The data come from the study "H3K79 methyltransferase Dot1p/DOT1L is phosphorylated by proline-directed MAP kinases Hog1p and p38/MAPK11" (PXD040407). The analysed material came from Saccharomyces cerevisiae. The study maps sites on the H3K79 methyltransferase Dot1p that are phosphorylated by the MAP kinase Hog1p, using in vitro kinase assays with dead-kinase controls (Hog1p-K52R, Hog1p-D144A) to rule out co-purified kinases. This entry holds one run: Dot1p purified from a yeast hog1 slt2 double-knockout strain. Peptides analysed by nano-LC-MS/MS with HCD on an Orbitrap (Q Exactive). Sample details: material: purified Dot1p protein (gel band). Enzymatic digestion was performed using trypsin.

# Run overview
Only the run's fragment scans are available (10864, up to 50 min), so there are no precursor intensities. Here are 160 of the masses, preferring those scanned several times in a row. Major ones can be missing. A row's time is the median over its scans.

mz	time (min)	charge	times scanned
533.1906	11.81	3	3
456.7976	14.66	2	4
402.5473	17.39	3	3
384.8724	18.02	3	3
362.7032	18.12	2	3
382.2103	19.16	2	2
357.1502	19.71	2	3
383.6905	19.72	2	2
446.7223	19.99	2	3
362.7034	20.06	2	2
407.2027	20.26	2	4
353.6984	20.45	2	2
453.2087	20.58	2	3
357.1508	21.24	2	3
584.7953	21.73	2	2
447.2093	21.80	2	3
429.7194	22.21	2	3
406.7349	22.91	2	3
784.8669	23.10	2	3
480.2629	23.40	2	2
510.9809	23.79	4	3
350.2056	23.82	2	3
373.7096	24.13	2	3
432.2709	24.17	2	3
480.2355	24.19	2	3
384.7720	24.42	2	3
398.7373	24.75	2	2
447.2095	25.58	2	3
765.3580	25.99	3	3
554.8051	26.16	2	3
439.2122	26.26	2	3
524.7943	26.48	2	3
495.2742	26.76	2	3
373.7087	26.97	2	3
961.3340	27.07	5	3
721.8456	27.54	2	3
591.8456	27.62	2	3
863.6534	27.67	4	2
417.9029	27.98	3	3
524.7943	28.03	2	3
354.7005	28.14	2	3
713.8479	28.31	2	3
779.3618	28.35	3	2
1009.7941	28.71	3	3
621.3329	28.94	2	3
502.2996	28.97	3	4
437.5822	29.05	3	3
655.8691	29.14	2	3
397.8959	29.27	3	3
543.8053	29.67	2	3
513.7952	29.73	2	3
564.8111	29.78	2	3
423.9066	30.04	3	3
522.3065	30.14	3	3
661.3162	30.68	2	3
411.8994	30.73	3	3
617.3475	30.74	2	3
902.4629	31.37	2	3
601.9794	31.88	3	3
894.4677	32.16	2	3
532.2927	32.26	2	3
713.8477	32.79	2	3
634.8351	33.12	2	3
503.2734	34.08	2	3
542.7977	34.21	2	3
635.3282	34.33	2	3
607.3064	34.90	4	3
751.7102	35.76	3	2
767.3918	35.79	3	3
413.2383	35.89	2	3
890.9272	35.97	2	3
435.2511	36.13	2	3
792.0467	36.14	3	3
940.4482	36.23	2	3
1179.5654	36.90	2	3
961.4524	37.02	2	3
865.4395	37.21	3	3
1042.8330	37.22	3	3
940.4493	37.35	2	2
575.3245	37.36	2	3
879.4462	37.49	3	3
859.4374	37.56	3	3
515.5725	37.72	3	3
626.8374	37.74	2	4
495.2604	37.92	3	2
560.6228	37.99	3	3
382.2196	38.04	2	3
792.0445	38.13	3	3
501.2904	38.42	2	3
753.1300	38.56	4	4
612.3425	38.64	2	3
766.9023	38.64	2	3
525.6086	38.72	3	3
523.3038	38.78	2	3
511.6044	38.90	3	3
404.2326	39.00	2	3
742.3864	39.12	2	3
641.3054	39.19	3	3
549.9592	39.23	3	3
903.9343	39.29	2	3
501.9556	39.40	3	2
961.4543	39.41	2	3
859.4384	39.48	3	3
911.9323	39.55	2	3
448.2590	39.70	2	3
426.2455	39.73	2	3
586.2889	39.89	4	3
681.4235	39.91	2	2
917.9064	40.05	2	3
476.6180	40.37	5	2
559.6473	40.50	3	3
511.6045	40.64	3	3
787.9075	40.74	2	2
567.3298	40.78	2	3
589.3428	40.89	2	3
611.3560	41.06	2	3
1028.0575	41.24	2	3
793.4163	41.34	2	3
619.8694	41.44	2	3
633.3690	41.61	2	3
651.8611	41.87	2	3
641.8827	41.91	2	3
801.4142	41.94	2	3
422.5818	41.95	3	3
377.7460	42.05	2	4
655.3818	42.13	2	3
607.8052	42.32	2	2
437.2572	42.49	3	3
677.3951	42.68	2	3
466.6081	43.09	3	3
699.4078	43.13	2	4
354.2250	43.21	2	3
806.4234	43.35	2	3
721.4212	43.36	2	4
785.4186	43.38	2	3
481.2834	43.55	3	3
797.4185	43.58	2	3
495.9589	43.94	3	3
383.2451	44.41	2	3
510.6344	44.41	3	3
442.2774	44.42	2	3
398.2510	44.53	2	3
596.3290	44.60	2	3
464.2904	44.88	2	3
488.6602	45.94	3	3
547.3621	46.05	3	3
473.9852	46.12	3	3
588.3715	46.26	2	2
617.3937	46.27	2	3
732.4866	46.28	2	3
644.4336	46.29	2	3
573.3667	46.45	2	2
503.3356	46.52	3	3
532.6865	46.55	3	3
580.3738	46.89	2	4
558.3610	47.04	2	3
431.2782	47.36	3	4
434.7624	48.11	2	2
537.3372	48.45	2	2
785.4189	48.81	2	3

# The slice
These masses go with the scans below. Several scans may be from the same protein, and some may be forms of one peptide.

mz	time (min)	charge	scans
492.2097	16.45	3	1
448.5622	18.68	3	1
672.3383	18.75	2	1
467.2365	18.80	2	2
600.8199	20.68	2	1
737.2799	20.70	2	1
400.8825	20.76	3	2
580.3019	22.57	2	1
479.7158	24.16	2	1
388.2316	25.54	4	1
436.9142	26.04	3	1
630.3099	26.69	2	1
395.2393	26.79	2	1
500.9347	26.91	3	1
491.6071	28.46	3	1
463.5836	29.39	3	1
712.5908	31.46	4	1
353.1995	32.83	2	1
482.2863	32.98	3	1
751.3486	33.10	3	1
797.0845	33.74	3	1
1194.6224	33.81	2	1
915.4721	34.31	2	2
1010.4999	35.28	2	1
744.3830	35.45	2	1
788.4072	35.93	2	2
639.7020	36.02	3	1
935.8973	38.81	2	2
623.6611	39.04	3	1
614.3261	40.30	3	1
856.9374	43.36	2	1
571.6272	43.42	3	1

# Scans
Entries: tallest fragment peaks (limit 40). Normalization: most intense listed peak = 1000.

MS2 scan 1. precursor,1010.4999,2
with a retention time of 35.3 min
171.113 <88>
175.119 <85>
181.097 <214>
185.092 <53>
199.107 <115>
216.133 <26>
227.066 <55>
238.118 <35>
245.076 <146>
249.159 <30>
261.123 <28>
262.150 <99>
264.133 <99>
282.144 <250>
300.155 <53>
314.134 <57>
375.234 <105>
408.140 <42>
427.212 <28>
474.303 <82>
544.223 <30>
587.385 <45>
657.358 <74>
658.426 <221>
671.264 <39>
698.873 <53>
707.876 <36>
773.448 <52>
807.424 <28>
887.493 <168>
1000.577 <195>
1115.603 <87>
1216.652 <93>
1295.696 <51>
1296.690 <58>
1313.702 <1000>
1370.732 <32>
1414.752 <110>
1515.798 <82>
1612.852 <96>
Fragment annotation: 171.113 (internal PT-CO); 175.119 (y(1)); 181.097 (internal PT-H2O); 199.107 (internal PT); 227.066 (b(2)-H2O); 245.076 (b(2)); 261.123 (internal YP); 262.150 (y(2)); 282.144 (internal PTT-H2O); 300.155 (internal PTT); 314.134 (internal PTD); 375.234 (y(3)); 408.140 (b(3)); 474.303 (y(4)); 587.385 (y(5)); 657.358 (y(12)++); 658.426 (y(6)); 698.873 (y(13)-H2O++); 707.876 (y(13)++); 773.448 (y(7)); 887.493 (y(8)); 1000.577 (y(9)); 1115.603 (y(10)); 1216.652 (y(11)); 1295.696 (y(12)-H2O); 1296.690 (y(12)-H2O M+1); 1313.702 (y(12)); 1414.752 (y(13)); 1515.798 (y(14)); 1612.852 (y(15))
Peptide: EDYPTTPTDINDALVISR (0.99)
From: Uncharacterized protein JIP4 (JIP4, Q03361)

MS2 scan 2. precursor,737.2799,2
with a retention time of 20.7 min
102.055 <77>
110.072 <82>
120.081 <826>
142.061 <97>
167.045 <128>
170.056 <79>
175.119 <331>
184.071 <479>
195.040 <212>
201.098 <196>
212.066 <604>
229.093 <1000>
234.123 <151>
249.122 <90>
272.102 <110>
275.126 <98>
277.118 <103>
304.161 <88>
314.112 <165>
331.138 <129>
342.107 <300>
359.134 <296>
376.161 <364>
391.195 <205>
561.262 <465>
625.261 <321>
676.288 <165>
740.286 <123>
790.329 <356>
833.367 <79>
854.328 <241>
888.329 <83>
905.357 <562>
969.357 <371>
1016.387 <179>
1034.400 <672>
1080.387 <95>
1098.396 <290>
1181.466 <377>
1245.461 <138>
Fragment annotation: 102.055 (immonium E); 120.081 (immonium F); 175.119 (y(1)); 201.098 (a(2)); 212.066 (b(2)-NH3); 229.093 (b(2)); 249.122 (internal FE-CO); 277.118 (internal FE); 304.161 (y(2)); 359.134 (b(3)-NH3); 376.161 (b(3)); 391.195 (y(3)); 561.262 (y(5)-CH4SO); 625.261 (y(5)); 676.288 (y(6)-CH4SO); 740.286 (y(6)); 790.329 (y(7)-CH4SO); 854.328 (y(7)); 905.357 (y(8)-CH4SO); 969.357 (y(8)); 1034.400 (y(9)-CH4SO); 1080.387 (y(9)-H2O); 1098.396 (y(9)); 1181.466 (y(10)-CH4SO); 1245.461 (y(10))
Peptide: NNFEDNDSM(ox)SER (0.99)
From: Uncharacterized protein JIP4 (JIP4, Q03361)

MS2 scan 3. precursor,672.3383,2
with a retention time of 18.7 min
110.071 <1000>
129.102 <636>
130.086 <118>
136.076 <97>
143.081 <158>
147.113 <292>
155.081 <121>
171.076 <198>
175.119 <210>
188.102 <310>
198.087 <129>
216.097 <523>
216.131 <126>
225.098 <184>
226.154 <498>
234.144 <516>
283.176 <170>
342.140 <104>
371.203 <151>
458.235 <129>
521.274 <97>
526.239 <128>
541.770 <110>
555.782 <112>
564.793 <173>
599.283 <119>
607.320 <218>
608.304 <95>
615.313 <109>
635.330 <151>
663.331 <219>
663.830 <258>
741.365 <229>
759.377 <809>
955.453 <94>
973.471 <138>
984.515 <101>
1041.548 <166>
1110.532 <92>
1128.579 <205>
Fragment annotation: 110.071 (immonium H); 129.102 (y(1)-H2O); 130.086 (y(1)-NH3); 147.113 (y(1)); 155.081 (internal GP); 188.102 (a(2)); 198.087 (b(2)-H2O); 216.097 (b(2)); 216.131 (y(2)-H2O); 225.098 (internal SH); 226.154 (internal PK); 234.144 (y(2)); 283.176 (internal GPK); 342.140 (b(4)-H2O); 371.203 (y(3)); 458.235 (y(4)); 521.274 (y(10)++); 526.239 (internal PGFSH); 555.782 (y(11)-H2O++); 564.793 (y(11)++); 599.283 (b(12)++); 615.313 (y(12)++); 663.331 (precursor-H2O++); 663.830 (precursor-NH3++); 741.365 (y(7)-H2O); 759.377 (y(7)); 955.453 (b(10)-H2O); 973.471 (b(10)); 1041.548 (y(10)); 1110.532 (b(11)); 1128.579 (y(11))
Peptide: NTSGPKPGFSHSK (0.99)
From: Uncharacterized protein JIP4 (JIP4, Q03361)

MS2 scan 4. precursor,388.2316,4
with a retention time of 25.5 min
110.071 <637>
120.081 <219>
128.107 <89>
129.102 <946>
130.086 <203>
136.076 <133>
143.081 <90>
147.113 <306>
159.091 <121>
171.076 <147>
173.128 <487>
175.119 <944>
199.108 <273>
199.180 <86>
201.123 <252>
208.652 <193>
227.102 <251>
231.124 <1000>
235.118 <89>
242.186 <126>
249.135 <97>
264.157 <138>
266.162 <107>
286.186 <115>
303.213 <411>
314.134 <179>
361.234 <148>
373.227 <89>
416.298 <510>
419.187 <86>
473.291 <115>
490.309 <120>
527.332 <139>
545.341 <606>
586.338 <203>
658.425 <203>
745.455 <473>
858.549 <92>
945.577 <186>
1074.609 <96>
Fragment annotation: 110.071 (immonium H); 173.128 (internal SL-CO); 175.119 (y(1)); 199.108 (internal PE-CO); 201.123 (internal SL); 208.652 (y(3)++); 227.102 (internal PE); 235.118 (internal HP); 242.186 (b(2)); 266.162 (internal KH); 286.186 (y(2)-NH3); 303.213 (y(2)); 314.134 (internal PES); 361.234 (b(3)-H2O); 373.227 (y(6)++); 416.298 (y(3)); 473.291 (y(8)++); 527.332 (y(4)-H2O); 545.341 (y(4)); 586.338 (y(10)++); 658.425 (y(5)); 745.455 (y(6)); 858.549 (y(7)); 945.577 (y(8)); 1074.609 (y(9))
Peptide: LKHPESLSLEIKR (0.99)
From: Serine/threonine-protein kinase CLA4 (CLA4, P48562)

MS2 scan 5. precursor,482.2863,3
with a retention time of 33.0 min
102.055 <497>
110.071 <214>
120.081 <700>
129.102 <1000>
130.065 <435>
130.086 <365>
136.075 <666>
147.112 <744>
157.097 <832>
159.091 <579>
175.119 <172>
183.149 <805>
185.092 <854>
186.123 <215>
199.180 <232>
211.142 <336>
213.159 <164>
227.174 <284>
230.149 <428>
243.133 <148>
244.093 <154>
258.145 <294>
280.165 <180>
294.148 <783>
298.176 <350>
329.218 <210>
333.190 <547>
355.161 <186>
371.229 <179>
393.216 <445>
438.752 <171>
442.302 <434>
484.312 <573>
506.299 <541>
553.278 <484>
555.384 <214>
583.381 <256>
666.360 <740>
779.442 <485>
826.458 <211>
Fragment annotation: 102.055 (immonium E); 129.102 (y(1)-H2O); 130.086 (y(1)-NH3); 147.112 (y(1)); 230.149 (a(2)); 258.145 (b(2)); 294.148 (y(2)); 329.218 (y(3)-CH4SO); 371.229 (b(3)); 393.216 (y(3)); 442.302 (y(4)-CH4SO); 484.312 (b(4)); 506.299 (y(4)); 555.384 (a(5)); 583.381 (b(5)); 826.458 (b(7))
Peptide: KELIVNEILVM(ox)K (0.99)
From: Serine/threonine-protein kinase CLA4 (CLA4, P48562)
Probably mixed in: SPILGYWK [z=2] - 185.092 (b(2)); 298.176 (b(3)); 333.190 (y(2)); 553.278 (y(4)); 666.360 (y(5)); 779.442 (y(6))

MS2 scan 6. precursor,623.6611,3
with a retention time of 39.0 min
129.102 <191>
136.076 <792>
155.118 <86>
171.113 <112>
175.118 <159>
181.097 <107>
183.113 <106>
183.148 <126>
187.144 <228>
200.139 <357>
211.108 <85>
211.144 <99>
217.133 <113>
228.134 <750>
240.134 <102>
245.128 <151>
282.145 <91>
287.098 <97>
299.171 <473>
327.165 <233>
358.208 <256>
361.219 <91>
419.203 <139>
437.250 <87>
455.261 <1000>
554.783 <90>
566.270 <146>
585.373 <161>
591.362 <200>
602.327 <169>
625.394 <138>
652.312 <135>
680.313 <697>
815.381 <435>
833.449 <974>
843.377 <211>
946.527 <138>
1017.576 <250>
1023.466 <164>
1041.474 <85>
Fragment annotation: 129.102 (y(1)-H2O); 136.076 (immonium Y); 217.133 (internal FP-CO); 228.134 (y(4)++); 245.128 (internal FP); 358.208 (y(3)); 419.203 (b(3)); 437.250 (y(4)-H2O); 455.261 (y(4)); 566.270 (b(4)); 602.327 (y(5)); 680.313 (b(5)); 815.381 (a(6)); 843.377 (b(6)); 1023.466 (b(8)-H2O); 1041.474 (b(8))
Peptide: RDFFNYPTILFPPNK (0.99)
From: Uncharacterized protein JIP4 (JIP4, Q03361)

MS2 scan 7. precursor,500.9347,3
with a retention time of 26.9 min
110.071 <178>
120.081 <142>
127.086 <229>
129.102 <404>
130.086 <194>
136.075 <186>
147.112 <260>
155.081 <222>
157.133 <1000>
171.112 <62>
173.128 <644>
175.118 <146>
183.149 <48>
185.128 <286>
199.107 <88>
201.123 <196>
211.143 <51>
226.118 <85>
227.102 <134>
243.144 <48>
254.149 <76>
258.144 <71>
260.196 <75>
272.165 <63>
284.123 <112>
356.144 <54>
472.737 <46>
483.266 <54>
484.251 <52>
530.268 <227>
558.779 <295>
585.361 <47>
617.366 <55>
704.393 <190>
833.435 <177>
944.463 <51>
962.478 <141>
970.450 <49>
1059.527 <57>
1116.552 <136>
Fragment annotation: 127.086 (internal GP-CO); 129.102 (y(1)-H2O); 130.086 (y(1)-NH3); 147.112 (y(1)); 155.081 (internal GP); 157.133 (a(2)); 171.112 (internal LG); 173.128 (internal LS-CO); 185.128 (b(2)); 199.107 (internal PE-CO); 201.123 (internal LS); 227.102 (internal PE); 243.144 (internal NK); 254.149 (b(3)-H2O); 258.144 (internal SLG); 260.196 (y(2)); 284.123 (internal GPE); 356.144 (internal PEE); 472.737 (y(8)-H2O++); 530.268 (y(9)++); 558.779 (y(10)++); 617.366 (y(5)); 704.393 (y(6)); 833.435 (y(7)); 944.463 (y(8)-H2O); 962.478 (y(8)); 1059.527 (y(9)); 1116.552 (y(10))
Peptide: ALSLGPEESDNKLK (0.99)
From: Uncharacterized protein JIP4 (JIP4, Q03361)

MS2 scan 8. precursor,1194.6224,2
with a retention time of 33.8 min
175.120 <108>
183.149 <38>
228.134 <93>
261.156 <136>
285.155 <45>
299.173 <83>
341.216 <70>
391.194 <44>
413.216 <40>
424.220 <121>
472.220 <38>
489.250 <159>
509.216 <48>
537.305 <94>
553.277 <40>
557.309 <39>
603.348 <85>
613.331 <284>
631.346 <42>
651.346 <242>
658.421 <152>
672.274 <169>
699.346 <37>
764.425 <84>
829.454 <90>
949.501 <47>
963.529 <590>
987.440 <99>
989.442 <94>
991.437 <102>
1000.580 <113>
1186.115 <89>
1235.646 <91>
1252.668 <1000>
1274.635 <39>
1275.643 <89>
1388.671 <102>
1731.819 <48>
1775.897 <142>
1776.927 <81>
Compared with scan 1, the neutral mass is about 368.24 Da heavier. Shared peaks include that scan's y(1), y(6) and y(9). Moved by the same mass: scan 1's b(2) to 613.331 (b(5) here).
Fragment annotation: 175.120 (y(1)); 613.331 (b(5)); 658.421 (y(6)); 1000.580 (y(9)); 1186.115 (precursor-NH3++); 1388.671 (b(12))
Peptide: IVREDYPTTPTDINDALVISR (0.60); else something unlisted (0.40)
From: Uncharacterized protein JIP4 (JIP4, Q03361), if the peptide is right

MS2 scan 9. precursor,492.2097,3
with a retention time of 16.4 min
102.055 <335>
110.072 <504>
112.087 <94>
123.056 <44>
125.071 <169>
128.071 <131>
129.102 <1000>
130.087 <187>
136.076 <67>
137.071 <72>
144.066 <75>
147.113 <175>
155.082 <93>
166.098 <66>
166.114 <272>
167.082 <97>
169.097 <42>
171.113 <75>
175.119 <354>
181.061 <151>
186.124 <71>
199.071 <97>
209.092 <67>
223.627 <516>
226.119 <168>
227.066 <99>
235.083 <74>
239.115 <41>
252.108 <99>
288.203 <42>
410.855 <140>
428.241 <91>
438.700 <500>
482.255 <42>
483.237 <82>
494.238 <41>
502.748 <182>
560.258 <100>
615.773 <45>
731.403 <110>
Fragment annotation: 102.055 (immonium E); 112.087 (immonium R-NH3); 166.114 (y(2)++); 175.119 (y(1)); 199.071 (a(2)); 223.627 (y(3)++); 227.066 (b(2)); 428.241 (y(3)-H2O); 438.700 (y(7)++); 494.238 (y(8)-NH3++); 502.748 (y(8)++); 560.258 (y(9)++); 615.773 (y(10)-H2O++)
Peptide: (pyro)-QDEDKSNNDDRR (0.99)
From: Uncharacterized protein JIP4 (JIP4, Q03361)

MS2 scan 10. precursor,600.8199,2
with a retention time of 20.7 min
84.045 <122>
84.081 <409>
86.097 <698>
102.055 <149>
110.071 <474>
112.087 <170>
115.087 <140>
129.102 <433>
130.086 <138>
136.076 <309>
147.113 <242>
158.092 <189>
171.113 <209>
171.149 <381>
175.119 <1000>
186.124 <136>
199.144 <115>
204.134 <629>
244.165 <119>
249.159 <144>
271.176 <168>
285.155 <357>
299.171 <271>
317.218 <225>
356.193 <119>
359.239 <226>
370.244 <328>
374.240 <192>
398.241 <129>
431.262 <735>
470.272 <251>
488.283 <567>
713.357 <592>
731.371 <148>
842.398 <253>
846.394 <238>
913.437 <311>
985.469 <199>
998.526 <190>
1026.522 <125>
Fragment annotation: 84.045 (immonium E-H2O); 86.097 (immonium L/I); 102.055 (immonium E); 112.087 (immonium R-NH3); 158.092 (y(1)-NH3); 171.149 (a(2)); 175.119 (y(1)); 199.144 (b(2)); 271.176 (y(2)-NH3); 359.239 (y(3)); 470.272 (b(4)); 488.283 (y(4)); 713.357 (b(6)); 731.371 (y(6)); 842.398 (b(7)); 846.394 (y(7)); 913.437 (b(8)); 985.469 (y(8)-NH3); 998.526 (a(9)); 1026.522 (b(9))
Peptide: VVRDQDEALR (0.99)
From: Uncharacterized protein JIP4 (JIP4, Q03361)

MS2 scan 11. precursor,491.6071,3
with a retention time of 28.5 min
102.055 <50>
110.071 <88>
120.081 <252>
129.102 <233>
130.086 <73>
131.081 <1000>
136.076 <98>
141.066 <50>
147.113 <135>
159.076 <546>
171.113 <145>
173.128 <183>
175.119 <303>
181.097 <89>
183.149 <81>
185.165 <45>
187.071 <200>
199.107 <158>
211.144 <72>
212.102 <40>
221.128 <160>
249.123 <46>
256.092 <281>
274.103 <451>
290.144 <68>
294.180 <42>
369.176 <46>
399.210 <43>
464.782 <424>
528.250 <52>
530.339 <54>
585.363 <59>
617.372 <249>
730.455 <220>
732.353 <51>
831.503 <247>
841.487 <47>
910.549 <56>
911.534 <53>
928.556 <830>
Fragment annotation: 131.081 (a(2)); 141.066 (b(2)-H2O); 159.076 (b(2)); 171.113 (internal PT-CO); 175.119 (y(1)); 181.097 (internal PT-H2O); 183.149 (internal IP-CO); 187.071 (internal AD); 199.107 (internal PT); 211.144 (internal IP); 256.092 (b(3)-H2O); 274.103 (b(3)); 464.782 (y(8)++); 530.339 (y(4)); 617.372 (y(5)); 730.455 (y(6)); 831.503 (y(7)); 910.549 (y(8)-H2O); 911.534 (y(8)-NH3); 928.556 (y(8))
Peptide: SADASIPTISNIKR (0.99)
From: Uncharacterized protein JIP4 (JIP4, Q03361)

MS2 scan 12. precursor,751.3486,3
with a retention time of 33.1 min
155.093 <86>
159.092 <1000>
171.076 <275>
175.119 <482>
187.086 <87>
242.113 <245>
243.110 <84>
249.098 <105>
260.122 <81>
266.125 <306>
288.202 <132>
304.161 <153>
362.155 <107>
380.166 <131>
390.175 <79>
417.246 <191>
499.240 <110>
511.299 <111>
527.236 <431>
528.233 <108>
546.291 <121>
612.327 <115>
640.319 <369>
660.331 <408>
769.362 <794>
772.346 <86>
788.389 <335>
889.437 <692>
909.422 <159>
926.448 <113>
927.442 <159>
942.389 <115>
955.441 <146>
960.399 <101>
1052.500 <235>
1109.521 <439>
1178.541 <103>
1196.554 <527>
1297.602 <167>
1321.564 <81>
Fragment annotation: 159.092 (immonium W); 175.119 (y(1)); 243.110 (internal QN); 249.098 (b(2)-NH3); 266.125 (b(2)); 304.161 (y(2)); 362.155 (b(3)-H2O); 380.166 (b(3)); 390.175 (internal QNF); 417.246 (y(3)); 499.240 (a(4)); 527.236 (b(4)); 546.291 (y(4)); 612.327 (a(5)); 640.319 (b(5)); 660.331 (y(5)); 769.362 (b(6)); 788.389 (y(6)); 889.437 (y(7)); 927.442 (a(7)); 955.441 (b(7)); 1052.500 (y(8)); 1109.521 (y(9)); 1178.541 (y(10)-H2O); 1196.554 (y(10)); 1297.602 (y(11))
Peptide: HQNFIEWTSGYTQNEIER (0.99)
From: Uncharacterized protein JIP4 (JIP4, Q03361)

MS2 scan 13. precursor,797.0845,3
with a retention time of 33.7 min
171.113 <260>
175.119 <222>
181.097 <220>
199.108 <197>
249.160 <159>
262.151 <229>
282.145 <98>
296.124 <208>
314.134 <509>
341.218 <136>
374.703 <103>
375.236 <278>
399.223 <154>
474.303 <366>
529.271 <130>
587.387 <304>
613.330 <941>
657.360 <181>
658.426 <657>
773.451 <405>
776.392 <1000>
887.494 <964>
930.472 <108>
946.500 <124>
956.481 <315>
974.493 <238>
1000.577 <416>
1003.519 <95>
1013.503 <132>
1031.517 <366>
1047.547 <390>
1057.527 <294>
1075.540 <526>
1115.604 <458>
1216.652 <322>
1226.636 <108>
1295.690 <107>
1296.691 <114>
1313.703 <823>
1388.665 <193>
Fragment annotation: 171.113 (internal PT-CO); 175.119 (y(1)); 181.097 (internal PT-H2O); 199.108 (internal PT); 262.151 (y(2)); 296.124 (internal PTD-H2O); 314.134 (internal PTD); 375.236 (y(3)); 399.223 (internal DALV); 474.303 (y(4)); 529.271 (b(9)-H2O++); 587.387 (y(5)); 613.330 (b(5)); 657.360 (y(12)++); 658.426 (y(6)); 773.451 (y(7)); 776.392 (b(6)); 887.494 (y(8)); 946.500 (a(8)); 956.481 (b(8)-H2O); 974.493 (b(8)); 1000.577 (y(9)); 1047.547 (a(9)); 1057.527 (b(9)-H2O); 1075.540 (b(9)); 1115.604 (y(10)); 1216.652 (y(11)); 1295.690 (y(12)-H2O); 1296.691 (y(12)-H2O M+1); 1313.703 (y(12)); 1388.665 (b(12))
Peptide: IVREDYPTTPTDINDALVISR picked at isotope +1 (0.99)
From: Uncharacterized protein JIP4 (JIP4, Q03361)

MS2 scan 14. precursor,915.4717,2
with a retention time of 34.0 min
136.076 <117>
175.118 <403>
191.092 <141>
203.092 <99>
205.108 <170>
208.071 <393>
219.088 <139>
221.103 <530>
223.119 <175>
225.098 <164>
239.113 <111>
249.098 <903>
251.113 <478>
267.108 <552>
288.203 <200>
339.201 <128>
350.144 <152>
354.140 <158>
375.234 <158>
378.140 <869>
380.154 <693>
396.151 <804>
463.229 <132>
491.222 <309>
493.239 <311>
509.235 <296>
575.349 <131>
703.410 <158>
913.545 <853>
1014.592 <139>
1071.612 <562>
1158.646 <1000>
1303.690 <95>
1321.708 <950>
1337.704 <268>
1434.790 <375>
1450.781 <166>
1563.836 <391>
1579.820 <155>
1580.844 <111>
Fragment annotation: 136.076 (immonium Y); 239.113 (a(2)); 249.098 (b(2)-H2O); 267.108 (b(2)); 491.222 (b(4)-H2O); 509.235 (b(4)); 1158.646 (y(9)); 1303.690 (y(10)-H2O); 1321.708 (y(10)); 1563.836 (y(12))
Peptide: EHLEYLEREKNIEK (0.30); else EHLYELEREKNIEK (0.10); else something unlisted (0.60)
Two adjacent residues could be the other way round.

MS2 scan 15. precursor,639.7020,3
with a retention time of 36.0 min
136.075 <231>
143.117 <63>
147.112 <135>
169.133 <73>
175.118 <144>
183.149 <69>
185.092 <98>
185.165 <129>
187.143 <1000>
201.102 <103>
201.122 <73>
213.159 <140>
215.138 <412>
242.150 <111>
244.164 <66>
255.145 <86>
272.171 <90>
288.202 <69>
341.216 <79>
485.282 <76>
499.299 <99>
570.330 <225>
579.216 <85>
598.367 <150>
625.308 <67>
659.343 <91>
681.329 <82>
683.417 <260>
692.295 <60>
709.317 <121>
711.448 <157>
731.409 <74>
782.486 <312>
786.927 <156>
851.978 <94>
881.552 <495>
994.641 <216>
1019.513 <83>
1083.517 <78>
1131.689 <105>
Fragment annotation: 175.118 (y(1)); 185.165 (internal IV-CO); 187.143 (a(2)); 213.159 (internal IV); 215.138 (b(2)); 242.150 (internal IQ); 255.145 (y(2)-NH3); 272.171 (y(2)); 499.299 (y(4)); 683.417 (y(6)); 731.409 (y(13)++); 782.486 (y(7)); 786.927 (y(14)-NH3++); 851.978 (y(15)++); 881.552 (y(8)); 994.641 (y(9)); 1019.513 (b(9)-NH3); 1131.689 (y(10))
Peptide: TLIQNTDHIVVLANLPR (0.99)
From: Uncharacterized protein JIP4 (JIP4, Q03361)

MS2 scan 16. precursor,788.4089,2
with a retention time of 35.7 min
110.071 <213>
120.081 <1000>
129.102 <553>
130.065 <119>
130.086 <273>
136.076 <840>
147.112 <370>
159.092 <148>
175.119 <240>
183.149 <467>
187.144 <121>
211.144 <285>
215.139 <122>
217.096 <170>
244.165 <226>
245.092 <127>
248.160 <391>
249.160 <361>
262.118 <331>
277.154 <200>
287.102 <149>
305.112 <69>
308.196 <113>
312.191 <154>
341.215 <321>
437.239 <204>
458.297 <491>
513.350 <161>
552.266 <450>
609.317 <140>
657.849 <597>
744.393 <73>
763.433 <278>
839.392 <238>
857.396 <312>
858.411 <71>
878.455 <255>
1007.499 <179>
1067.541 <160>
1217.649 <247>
Fragment annotation: 120.081 (immonium F); 129.102 (y(1)-H2O); 130.086 (y(1)-NH3); 147.112 (y(1)); 183.149 (internal PI-CO); 187.144 (internal LT-CO); 211.144 (internal PI); 215.139 (internal LT); 245.092 (b(2)-NH3); 248.160 (y(2)); 262.118 (b(2)); 308.196 (internal PPI); 312.191 (internal TPL); 437.239 (internal PPIE); 458.297 (y(4)); 552.266 (internal PPIED); 609.317 (y(11)++); 657.849 (y(12)++); 763.433 (y(7)); 878.455 (y(8)); 1007.499 (y(9)); 1217.649 (y(11))
Peptide: FNPPIEDGFTPLTK (0.99)
From: Uncharacterized protein JIP4 (JIP4, Q03361)

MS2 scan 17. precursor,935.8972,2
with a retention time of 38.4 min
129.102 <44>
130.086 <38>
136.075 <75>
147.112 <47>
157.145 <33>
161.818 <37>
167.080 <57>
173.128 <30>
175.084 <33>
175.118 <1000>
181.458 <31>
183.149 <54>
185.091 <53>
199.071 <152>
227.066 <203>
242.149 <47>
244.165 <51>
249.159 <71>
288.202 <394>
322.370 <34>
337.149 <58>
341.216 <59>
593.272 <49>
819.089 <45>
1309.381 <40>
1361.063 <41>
Fragment annotation: -
Peptide: no peptide assigned

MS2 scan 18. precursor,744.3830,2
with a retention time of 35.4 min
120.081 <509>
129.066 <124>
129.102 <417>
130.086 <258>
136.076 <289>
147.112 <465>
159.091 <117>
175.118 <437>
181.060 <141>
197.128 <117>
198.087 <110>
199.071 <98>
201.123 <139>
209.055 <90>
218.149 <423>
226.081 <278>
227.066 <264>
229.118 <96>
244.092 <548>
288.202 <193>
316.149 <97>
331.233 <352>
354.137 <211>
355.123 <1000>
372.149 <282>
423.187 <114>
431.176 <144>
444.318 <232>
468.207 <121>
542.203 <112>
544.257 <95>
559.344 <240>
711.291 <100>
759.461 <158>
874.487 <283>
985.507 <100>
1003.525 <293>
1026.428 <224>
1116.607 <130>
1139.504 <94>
Fragment annotation: 129.102 (y(1)-H2O); 130.086 (y(1)-NH3); 147.112 (y(1)); 201.123 (y(2)-NH3); 218.149 (y(2)); 226.081 (b(2)-H2O); 227.066 (b(2)-NH3); 229.118 (internal DI); 244.092 (b(2)); 316.149 (internal DTV); 331.233 (y(3)); 354.137 (b(3)-H2O); 355.123 (b(3)-NH3); 372.149 (b(3)); 431.176 (internal DTVD); 444.318 (y(4)); 468.207 (b(4)-NH3); 559.344 (y(5)); 711.291 (b(6)-H2O); 759.461 (y(7)); 874.487 (y(8)); 1003.525 (y(9)); 1026.428 (b(9)-H2O); 1116.607 (y(10))
Peptide: QDQLEDTVDILAK (0.99)
From: Uncharacterized protein JIP4 (JIP4, Q03361)

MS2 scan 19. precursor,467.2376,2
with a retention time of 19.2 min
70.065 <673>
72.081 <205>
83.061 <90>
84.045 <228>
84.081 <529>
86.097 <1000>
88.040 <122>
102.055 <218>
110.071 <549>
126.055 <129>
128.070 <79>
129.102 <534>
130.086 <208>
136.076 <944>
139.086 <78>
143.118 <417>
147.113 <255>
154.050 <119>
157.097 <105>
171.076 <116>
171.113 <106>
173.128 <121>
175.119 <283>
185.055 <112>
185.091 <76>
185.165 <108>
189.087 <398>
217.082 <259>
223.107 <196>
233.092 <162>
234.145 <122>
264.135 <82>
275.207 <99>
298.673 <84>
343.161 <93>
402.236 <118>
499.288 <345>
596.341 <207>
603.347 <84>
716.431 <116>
Fragment annotation: 70.065 (immonium P); 84.081 (immonium K-NH3); 129.102 (y(1)-H2O); 130.086 (y(1)-NH3); 136.076 (immonium Y); 147.113 (y(1)); 223.107 (a(2)); 233.092 (b(2)-H2O); 234.145 (y(2)); 298.673 (y(6)++); 402.236 (y(4)); 499.288 (y(5)); 596.341 (y(6))
Peptide: YSSPPPASK (0.90)
From: Uncharacterized protein JIP4 (JIP4, Q03361)

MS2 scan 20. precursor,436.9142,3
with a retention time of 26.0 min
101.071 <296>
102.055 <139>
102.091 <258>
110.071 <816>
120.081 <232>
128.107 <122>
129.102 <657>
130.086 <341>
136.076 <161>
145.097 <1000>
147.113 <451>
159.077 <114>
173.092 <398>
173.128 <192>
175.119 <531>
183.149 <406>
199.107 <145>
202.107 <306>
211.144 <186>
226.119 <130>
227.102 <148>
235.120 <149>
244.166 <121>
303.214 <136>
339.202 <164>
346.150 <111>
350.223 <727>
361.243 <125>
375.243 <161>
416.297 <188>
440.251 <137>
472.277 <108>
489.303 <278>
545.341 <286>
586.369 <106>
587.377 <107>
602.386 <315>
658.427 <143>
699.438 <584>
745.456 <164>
Relative to scan 4, this peptide measures about 241.18 Da lighter. Shared peaks include that scan's y(1), y(2), y(3), y(4), y(5) and y(6).
Fragment annotation: 102.055 (immonium E); 110.071 (immonium H); 175.119 (y(1)); 235.120 (b(2)); 303.214 (y(2)); 346.150 (b(3)-H2O); 416.297 (y(3)); 545.341 (y(4)); 658.427 (y(5)); 745.456 (y(6))
Peptide: HPESLSLEIKR (0.99)
From: Serine/threonine-protein kinase CLA4 (CLA4, P48562)
Probably mixed in: TAPLQTLK [z=2] - 147.113 (y(1)); 173.092 (b(2)); 361.243 (y(3)); 489.303 (y(4)); 602.386 (y(5)); 699.438 (y(6))

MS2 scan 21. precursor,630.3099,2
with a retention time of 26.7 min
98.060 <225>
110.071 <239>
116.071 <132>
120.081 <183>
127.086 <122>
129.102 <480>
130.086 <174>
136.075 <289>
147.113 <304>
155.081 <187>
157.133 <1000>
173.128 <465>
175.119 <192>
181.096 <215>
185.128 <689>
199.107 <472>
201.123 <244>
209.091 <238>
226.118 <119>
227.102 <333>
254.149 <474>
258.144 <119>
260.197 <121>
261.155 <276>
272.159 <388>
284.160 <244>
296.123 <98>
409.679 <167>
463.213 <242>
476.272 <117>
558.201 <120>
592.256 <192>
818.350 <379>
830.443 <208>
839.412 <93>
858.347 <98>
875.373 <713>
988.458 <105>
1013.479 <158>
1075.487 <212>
Relative to scan 7, this peptide measures about 241.18 Da lighter. The peaks in common include scan 7's b(2) and y(1). Moved by the same mass, divided by the ion's charge: that scan's y(6) to 463.213 (y(4) here), y(7) to 592.256 (y(5) here), y(9) to 818.350 (y(7) here), y(9)++ to 409.679 (y(7)++ here), y(10) to 875.373 (y(8) here).
Fragment annotation: 127.086 (internal GP-CO); 129.102 (y(1)-H2O); 130.086 (y(1)-NH3); 147.113 (y(1)); 155.081 (internal GP); 157.133 (a(2)); 173.128 (internal LS-CO); 185.128 (b(2)); 199.107 (internal PE-CO); 201.123 (internal LS); 209.091 (internal PE-H2O); 227.102 (internal PE); 254.149 (b(3)-H2O); 258.144 (internal SLG); 261.155 (y(2)); 272.159 (b(3)); 409.679 (y(7)++); 463.213 (y(4)); 558.201 (internal PEESD); 592.256 (y(5)); 818.350 (y(7)); 858.347 (y(8)-NH3); 875.373 (y(8)); 988.458 (y(9)); 1075.487 (y(10))
Peptide: ALSLGPEESDNK (0.99)
From: Uncharacterized protein JIP4 (JIP4, Q03361)

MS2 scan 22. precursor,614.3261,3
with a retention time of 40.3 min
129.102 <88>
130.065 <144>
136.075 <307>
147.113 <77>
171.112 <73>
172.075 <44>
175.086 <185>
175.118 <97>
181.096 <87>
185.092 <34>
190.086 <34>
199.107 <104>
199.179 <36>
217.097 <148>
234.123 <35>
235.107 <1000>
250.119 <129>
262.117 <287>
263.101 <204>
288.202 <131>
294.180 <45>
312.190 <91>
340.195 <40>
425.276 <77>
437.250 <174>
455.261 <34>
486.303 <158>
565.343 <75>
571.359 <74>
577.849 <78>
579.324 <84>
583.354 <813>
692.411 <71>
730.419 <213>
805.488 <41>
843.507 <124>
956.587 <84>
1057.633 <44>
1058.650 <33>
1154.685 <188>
Fragment annotation: 129.102 (y(1)-H2O); 136.075 (immonium Y); 147.113 (y(1)); 171.112 (internal PT-CO); 181.096 (internal PT-H2O); 199.107 (internal PT); 234.123 (internal FN-CO); 235.107 (a(2)); 262.117 (internal FN); 263.101 (b(2)); 294.180 (internal PTI-H2O); 312.190 (internal PTI); 340.195 (internal PNK); 425.276 (internal PTIL); 437.250 (internal PPNK); 455.261 (internal LFPP); 486.303 (y(4)); 577.849 (y(10)++); 583.354 (y(5)); 730.419 (y(6)); 843.507 (y(7)); 956.587 (y(8)); 1057.633 (y(9)); 1154.685 (y(10))
Peptide: DFFNYPTILFPPNKK (0.99)
From: Uncharacterized protein JIP4 (JIP4, Q03361)

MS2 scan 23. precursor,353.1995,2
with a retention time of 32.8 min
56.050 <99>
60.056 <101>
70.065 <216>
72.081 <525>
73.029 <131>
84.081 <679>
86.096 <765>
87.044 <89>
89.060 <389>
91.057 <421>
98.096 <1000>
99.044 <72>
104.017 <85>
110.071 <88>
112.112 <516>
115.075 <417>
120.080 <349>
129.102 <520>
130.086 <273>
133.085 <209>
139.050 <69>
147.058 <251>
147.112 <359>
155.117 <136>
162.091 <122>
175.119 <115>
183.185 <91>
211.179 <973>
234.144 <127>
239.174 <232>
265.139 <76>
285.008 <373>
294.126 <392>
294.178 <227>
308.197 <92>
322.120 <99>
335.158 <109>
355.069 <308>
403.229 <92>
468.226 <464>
Fragment annotation: -
Peptide: not identified

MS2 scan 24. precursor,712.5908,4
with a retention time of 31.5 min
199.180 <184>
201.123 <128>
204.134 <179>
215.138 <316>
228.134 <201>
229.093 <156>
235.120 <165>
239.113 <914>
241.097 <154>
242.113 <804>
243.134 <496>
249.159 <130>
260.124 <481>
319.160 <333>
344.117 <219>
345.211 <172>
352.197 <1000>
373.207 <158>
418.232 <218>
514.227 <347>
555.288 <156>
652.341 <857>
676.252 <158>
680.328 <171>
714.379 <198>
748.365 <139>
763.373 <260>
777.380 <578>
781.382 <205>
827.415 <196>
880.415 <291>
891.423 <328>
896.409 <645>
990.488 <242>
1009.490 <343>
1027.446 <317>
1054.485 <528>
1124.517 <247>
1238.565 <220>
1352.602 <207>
Fragment annotation: 215.138 (internal IE-CO); 228.134 (internal IN); 229.093 (internal NN); 235.120 (internal PH); 239.113 (b(2)); 243.134 (internal IE); 319.160 (y(3)); 344.117 (internal NND); 352.197 (b(3)); 418.232 (y(4)); 514.227 (b(9)++); 555.288 (y(5)); 652.341 (y(6)); 763.373 (y(7)-H2O); 781.382 (y(7)); 880.415 (b(8)); 896.409 (y(8)); 1009.490 (y(9)); 1027.446 (b(9)); 1124.517 (y(10)); 1238.565 (y(11)); 1352.602 (y(12))
Peptide: THIPTESNM(ox)IELINNDIDEPHVGDK (0.99)
From: Serine/threonine-protein kinase CLA4 (CLA4, P48562)

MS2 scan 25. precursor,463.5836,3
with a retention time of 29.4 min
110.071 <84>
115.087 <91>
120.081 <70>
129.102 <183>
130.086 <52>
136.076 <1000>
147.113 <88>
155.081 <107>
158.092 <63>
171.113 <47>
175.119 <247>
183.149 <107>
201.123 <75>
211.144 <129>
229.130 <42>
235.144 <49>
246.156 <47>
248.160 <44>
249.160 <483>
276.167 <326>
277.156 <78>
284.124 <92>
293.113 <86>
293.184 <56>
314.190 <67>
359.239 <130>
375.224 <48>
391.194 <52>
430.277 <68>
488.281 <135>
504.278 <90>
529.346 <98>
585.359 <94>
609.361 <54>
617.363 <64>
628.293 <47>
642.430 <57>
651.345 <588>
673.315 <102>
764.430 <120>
Fragment annotation: 158.092 (y(1)-NH3); 175.119 (y(1)); 201.123 (a(2)); 276.167 (y(2)); 391.194 (y(3)); 504.278 (y(4)); 617.363 (y(5)); 673.315 (b(6))
Peptide: DIKSDNVLLDTR (0.95)
From: Serine/threonine-protein kinase CLA4 (CLA4, P48562)

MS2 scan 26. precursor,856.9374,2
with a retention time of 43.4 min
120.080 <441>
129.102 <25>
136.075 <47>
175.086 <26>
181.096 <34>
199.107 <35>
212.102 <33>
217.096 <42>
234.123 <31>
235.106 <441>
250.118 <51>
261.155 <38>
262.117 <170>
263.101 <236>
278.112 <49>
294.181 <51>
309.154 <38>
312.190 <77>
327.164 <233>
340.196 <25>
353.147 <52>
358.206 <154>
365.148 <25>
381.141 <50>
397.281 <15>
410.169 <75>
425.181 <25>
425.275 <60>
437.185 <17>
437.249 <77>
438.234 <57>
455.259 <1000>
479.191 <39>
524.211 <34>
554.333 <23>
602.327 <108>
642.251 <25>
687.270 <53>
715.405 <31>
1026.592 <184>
Against scan 22, this peptide measures about 128.10 Da lighter. The peaks in common include that scan's b(2). Moved by the same mass: scan 22's y(4) to 358.206 (y(3) here), y(5) to 455.259 (y(4) here), y(6) to 602.327 (y(5) here), y(7) to 715.405 (y(6) here), y(10) to 1026.592 (y(9) here).
Fragment annotation: 120.080 (immonium F); 129.102 (y(1)-H2O); 136.075 (immonium Y); 181.096 (internal PT-H2O); 199.107 (internal PT); 212.102 (internal PN); 234.123 (internal FN-CO); 235.106 (a(2)); 250.118 (internal NY-CO); 261.155 (y(2)); 262.117 (internal FN); 263.101 (b(2)); 278.112 (internal NY); 294.181 (internal PTI-H2O); 309.154 (internal PPN); 312.190 (internal PTI); 340.196 (y(3)-H2O); 358.206 (y(3)); 410.169 (b(3)); 425.181 (internal FNY); 425.275 (internal PTIL); 437.249 (y(4)-H2O); 438.234 (y(4)-NH3); 455.259 (y(4)); 524.211 (b(4)); 602.327 (y(5)); 687.270 (b(5)); 715.405 (y(6)); 1026.592 (y(9))
Peptide: DFFNYPTILFPPNK (0.99)
From: Uncharacterized protein JIP4 (JIP4, Q03361)

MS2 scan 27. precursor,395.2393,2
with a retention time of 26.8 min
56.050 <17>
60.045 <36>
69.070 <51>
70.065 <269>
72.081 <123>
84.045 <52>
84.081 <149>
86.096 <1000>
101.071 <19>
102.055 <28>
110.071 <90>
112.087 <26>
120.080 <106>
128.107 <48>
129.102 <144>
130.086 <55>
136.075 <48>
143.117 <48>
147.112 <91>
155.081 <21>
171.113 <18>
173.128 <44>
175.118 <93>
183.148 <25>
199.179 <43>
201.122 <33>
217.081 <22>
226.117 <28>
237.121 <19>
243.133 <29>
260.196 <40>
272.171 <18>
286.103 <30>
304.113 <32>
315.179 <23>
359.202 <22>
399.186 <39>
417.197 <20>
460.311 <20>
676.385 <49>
Fragment annotation: 60.045 (immonium S); 84.045 (immonium E-H2O); 84.081 (immonium K-NH3); 86.096 (immonium L/I); 102.055 (immonium E); 129.102 (y(1)-H2O); 130.086 (y(1)-NH3); 147.112 (y(1)); 173.128 (a(2)); 201.122 (b(2)); 217.081 (internal SE); 260.196 (y(2)); 286.103 (internal SES-H2O); 304.113 (internal SES); 399.186 (b(4)-H2O); 417.197 (b(4)); 460.311 (y(4)); 676.385 (y(6))
Peptide: ISESLIK (0.95)
From: Chromatin structure-remodeling complex protein RSC3 (RSC3, Q06639) (or a close relative)

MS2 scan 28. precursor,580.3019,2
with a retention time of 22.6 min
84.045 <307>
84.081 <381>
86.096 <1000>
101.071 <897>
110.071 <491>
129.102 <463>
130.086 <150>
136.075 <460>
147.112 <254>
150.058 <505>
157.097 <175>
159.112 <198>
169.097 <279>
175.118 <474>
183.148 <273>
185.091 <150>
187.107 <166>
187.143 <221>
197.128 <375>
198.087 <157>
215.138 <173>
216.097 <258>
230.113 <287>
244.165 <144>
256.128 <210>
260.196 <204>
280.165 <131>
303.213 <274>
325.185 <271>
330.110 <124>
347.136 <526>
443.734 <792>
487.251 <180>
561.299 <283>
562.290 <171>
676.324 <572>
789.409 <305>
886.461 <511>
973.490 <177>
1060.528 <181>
Fragment annotation: 84.045 (immonium E-H2O); 84.081 (immonium K-NH3); 86.096 (immonium L/I); 157.097 (internal SP-CO); 159.112 (a(2)); 169.097 (b(2)-H2O); 175.118 (y(1)); 185.091 (internal SP); 187.107 (b(2)); 256.128 (b(3)-H2O); 303.213 (y(2)); 443.734 (y(7)++); 487.251 (y(8)++); 561.299 (y(4)); 676.324 (y(5)); 789.409 (y(6)); 886.461 (y(7)); 973.490 (y(8)); 1060.528 (y(9))
Peptide: VSSPLDEEKR (0.99)
From: Uncharacterized protein JIP4 (JIP4, Q03361)

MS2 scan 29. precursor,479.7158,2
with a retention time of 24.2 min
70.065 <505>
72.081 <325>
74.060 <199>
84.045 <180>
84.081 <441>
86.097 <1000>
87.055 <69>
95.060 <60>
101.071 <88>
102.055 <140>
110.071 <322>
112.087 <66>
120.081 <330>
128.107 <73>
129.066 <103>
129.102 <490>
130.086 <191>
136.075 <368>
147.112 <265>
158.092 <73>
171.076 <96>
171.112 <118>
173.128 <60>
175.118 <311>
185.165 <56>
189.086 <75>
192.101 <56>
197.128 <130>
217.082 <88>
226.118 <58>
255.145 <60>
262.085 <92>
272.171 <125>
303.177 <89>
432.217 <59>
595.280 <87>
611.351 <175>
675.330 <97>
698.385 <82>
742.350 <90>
Fragment annotation: 74.060 (a(1)); 84.045 (immonium E-H2O); 101.071 (immonium Q); 102.055 (immonium E); 112.087 (immonium R-NH3); 120.081 (immonium F); 136.075 (immonium Y); 158.092 (y(1)-NH3); 175.118 (y(1)); 189.086 (a(2)); 217.082 (b(2)); 303.177 (y(2)); 432.217 (y(3)); 595.280 (y(4)); 742.350 (y(5))
Peptide: TDFYEQR (0.99)
From: Chromatin structure-remodeling complex protein RSC3 (RSC3, Q06639)

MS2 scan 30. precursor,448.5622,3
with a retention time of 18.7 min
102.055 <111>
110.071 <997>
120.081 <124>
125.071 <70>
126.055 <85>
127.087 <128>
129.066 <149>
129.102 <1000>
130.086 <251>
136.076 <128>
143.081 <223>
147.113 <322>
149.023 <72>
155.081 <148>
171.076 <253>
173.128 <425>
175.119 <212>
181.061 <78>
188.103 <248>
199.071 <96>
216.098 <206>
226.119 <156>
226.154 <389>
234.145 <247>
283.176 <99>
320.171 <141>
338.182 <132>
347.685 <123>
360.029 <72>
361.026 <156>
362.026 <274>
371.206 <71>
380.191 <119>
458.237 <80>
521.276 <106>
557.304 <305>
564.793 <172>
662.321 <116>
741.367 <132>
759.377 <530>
Same neutral mass as scan 3, in a different charge state and at about the same time. Shared peaks include that scan's b(2), y(1), y(2), y(3), y(4), y(7), y(10)++ and y(11)++.
Fragment annotation: 110.071 (immonium H); 120.081 (immonium F); 127.087 (internal GP-CO); 129.102 (y(1)-H2O); 130.086 (y(1)-NH3); 147.113 (y(1)); 155.081 (internal GP); 188.103 (a(2)); 199.071 (b(2)-NH3); 216.098 (b(2)); 226.154 (internal PK); 234.145 (y(2)); 283.176 (internal GPK); 371.206 (y(3)); 380.191 (y(7)++); 458.237 (y(4)); 521.276 (y(10)++); 564.793 (y(11)++); 662.321 (y(6)); 741.367 (y(7)-H2O); 759.377 (y(7))
Peptide: NTSGPKPGFSHSK (0.99)
From: Uncharacterized protein JIP4 (JIP4, Q03361)

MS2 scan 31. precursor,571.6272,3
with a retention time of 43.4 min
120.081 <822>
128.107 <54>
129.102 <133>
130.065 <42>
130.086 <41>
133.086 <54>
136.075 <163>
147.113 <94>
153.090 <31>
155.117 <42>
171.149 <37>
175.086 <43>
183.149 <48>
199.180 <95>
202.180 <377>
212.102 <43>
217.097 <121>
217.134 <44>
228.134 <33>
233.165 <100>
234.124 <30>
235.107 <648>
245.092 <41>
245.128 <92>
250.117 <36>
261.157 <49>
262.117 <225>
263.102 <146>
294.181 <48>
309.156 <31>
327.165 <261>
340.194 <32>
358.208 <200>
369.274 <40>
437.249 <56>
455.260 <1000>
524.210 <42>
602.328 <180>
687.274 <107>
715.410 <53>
The same neutral mass as scan 26, at another charge and at about the same time. Shared peaks include that scan's b(2), b(4), b(5), y(2), y(3), y(4), y(5) and y(6).
Fragment annotation: 120.081 (immonium F); 129.102 (y(1)-H2O); 130.086 (y(1)-NH3); 136.075 (immonium Y); 147.113 (y(1)); 212.102 (internal PN); 217.134 (internal FP-CO); 228.134 (y(4)++); 234.124 (internal FN-CO); 235.107 (a(2)); 245.092 (b(2)-H2O); 245.128 (internal FP); 261.157 (y(2)); 262.117 (internal FN); 263.102 (b(2)); 309.156 (internal PPN); 358.208 (y(3)); 437.249 (y(4)-H2O); 455.260 (y(4)); 524.210 (b(4)); 602.328 (y(5)); 687.274 (b(5)); 715.410 (y(6))
Peptide: DFFNYPTILFPPNK (0.99)
From: Uncharacterized protein JIP4 (JIP4, Q03361)

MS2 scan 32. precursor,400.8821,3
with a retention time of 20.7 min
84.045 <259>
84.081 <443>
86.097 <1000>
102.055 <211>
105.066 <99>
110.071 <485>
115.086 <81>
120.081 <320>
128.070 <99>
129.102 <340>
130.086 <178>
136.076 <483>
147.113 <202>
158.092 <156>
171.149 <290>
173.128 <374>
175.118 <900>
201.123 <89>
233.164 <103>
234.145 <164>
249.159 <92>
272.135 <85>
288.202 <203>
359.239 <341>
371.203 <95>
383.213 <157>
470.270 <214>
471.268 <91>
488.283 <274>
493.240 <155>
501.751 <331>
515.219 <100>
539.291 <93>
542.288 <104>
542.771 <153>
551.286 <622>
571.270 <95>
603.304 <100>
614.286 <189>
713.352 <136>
Same neutral mass as scan 10, in a different charge state and at about the same time. Shared peaks include that scan's b(4), b(6), y(1), y(3) and y(4).
Fragment annotation: 84.045 (immonium E-H2O); 86.097 (immonium L/I); 102.055 (immonium E); 158.092 (y(1)-NH3); 171.149 (a(2)); 175.118 (y(1)); 272.135 (internal RD); 288.202 (y(2)); 359.239 (y(3)); 371.203 (internal VRD); 470.270 (b(4)); 488.283 (y(4)); 493.240 (y(8)-NH3++); 501.751 (y(8)++); 515.219 (internal RDQD); 542.771 (y(9)-NH3++); 551.286 (y(9)++); 603.304 (y(5)); 713.352 (b(6))
Peptide: VVRDQDEALR (0.99)
From: Uncharacterized protein JIP4 (JIP4, Q03361)

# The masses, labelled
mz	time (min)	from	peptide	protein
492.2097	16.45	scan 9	(pyro)-QDEDKSNNDDRR	JIP4
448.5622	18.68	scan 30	NTSGPKPGFSHSK	JIP4
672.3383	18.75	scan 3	NTSGPKPGFSHSK	JIP4
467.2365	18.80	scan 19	YSSPPPASK	JIP4
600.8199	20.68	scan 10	VVRDQDEALR	JIP4
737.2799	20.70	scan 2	NNFEDNDSM(ox)SER	JIP4
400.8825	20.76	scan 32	VVRDQDEALR	JIP4
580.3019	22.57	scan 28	VSSPLDEEKR	JIP4
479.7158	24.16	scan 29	TDFYEQR	RSC3
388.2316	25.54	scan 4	LKHPESLSLEIKR	CLA4
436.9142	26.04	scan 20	HPESLSLEIKR	CLA4
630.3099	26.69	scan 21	ALSLGPEESDNK	JIP4
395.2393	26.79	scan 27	ISESLIK	RSC3 (or a close relative)
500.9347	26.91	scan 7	ALSLGPEESDNKLK	JIP4
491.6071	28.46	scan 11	SADASIPTISNIKR	JIP4
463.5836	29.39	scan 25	DIKSDNVLLDTR	CLA4
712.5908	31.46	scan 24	THIPTESNM(ox)IELINNDIDEPHVGDK	CLA4
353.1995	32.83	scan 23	no label	-
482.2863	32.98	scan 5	KELIVNEILVM(ox)K	CLA4
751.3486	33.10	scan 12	HQNFIEWTSGYTQNEIER	JIP4
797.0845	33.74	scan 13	IVREDYPTTPTDINDALVISR picked at isotope +1	JIP4
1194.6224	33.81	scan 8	IVREDYPTTPTDINDALVISR (uncertain)	JIP4, if the peptide is right
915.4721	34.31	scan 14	EHLEYLEREKNIEK (only a guess)	-
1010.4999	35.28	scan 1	EDYPTTPTDINDALVISR	JIP4
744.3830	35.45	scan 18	QDQLEDTVDILAK	JIP4
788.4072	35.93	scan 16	FNPPIEDGFTPLTK	JIP4
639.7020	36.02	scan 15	TLIQNTDHIVVLANLPR	JIP4
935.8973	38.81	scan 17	no label	-
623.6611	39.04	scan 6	RDFFNYPTILFPPNK	JIP4
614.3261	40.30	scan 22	DFFNYPTILFPPNKK	JIP4
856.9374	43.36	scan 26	DFFNYPTILFPPNK	JIP4
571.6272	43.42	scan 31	DFFNYPTILFPPNK	JIP4

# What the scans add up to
- Scans 1, 2, 3, 6, 7, 9, 10, 11, 12, 13, 15, 16, 18, 19, 21, 22, 26, 28, 30, 31 and 32: 18 peptides of Uncharacterized protein JIP4 (JIP4, Q03361). These scans cover residues 2-11, 23-47, 84-93, 143-151, 168-188, 212-227, 239-252, 294-310, 314-325, 358-389 and 497-523 of its 876 residues. Scan 8 may belong here too.
- Scans 4, 5, 20, 24 and 25: 5 peptides of Serine/threonine-protein kinase CLA4 (CLA4, P48562). These scans cover residues 566-590, 604-615, 693-704 and 788-800 of its 842 residues.
- Scans 27 and 29: 2 peptides of Chromatin structure-remodeling complex protein RSC3 (RSC3, Q06639). These scans cover residues 831-844 of its 885 residues. 1 of the peptides could also come from a close relative.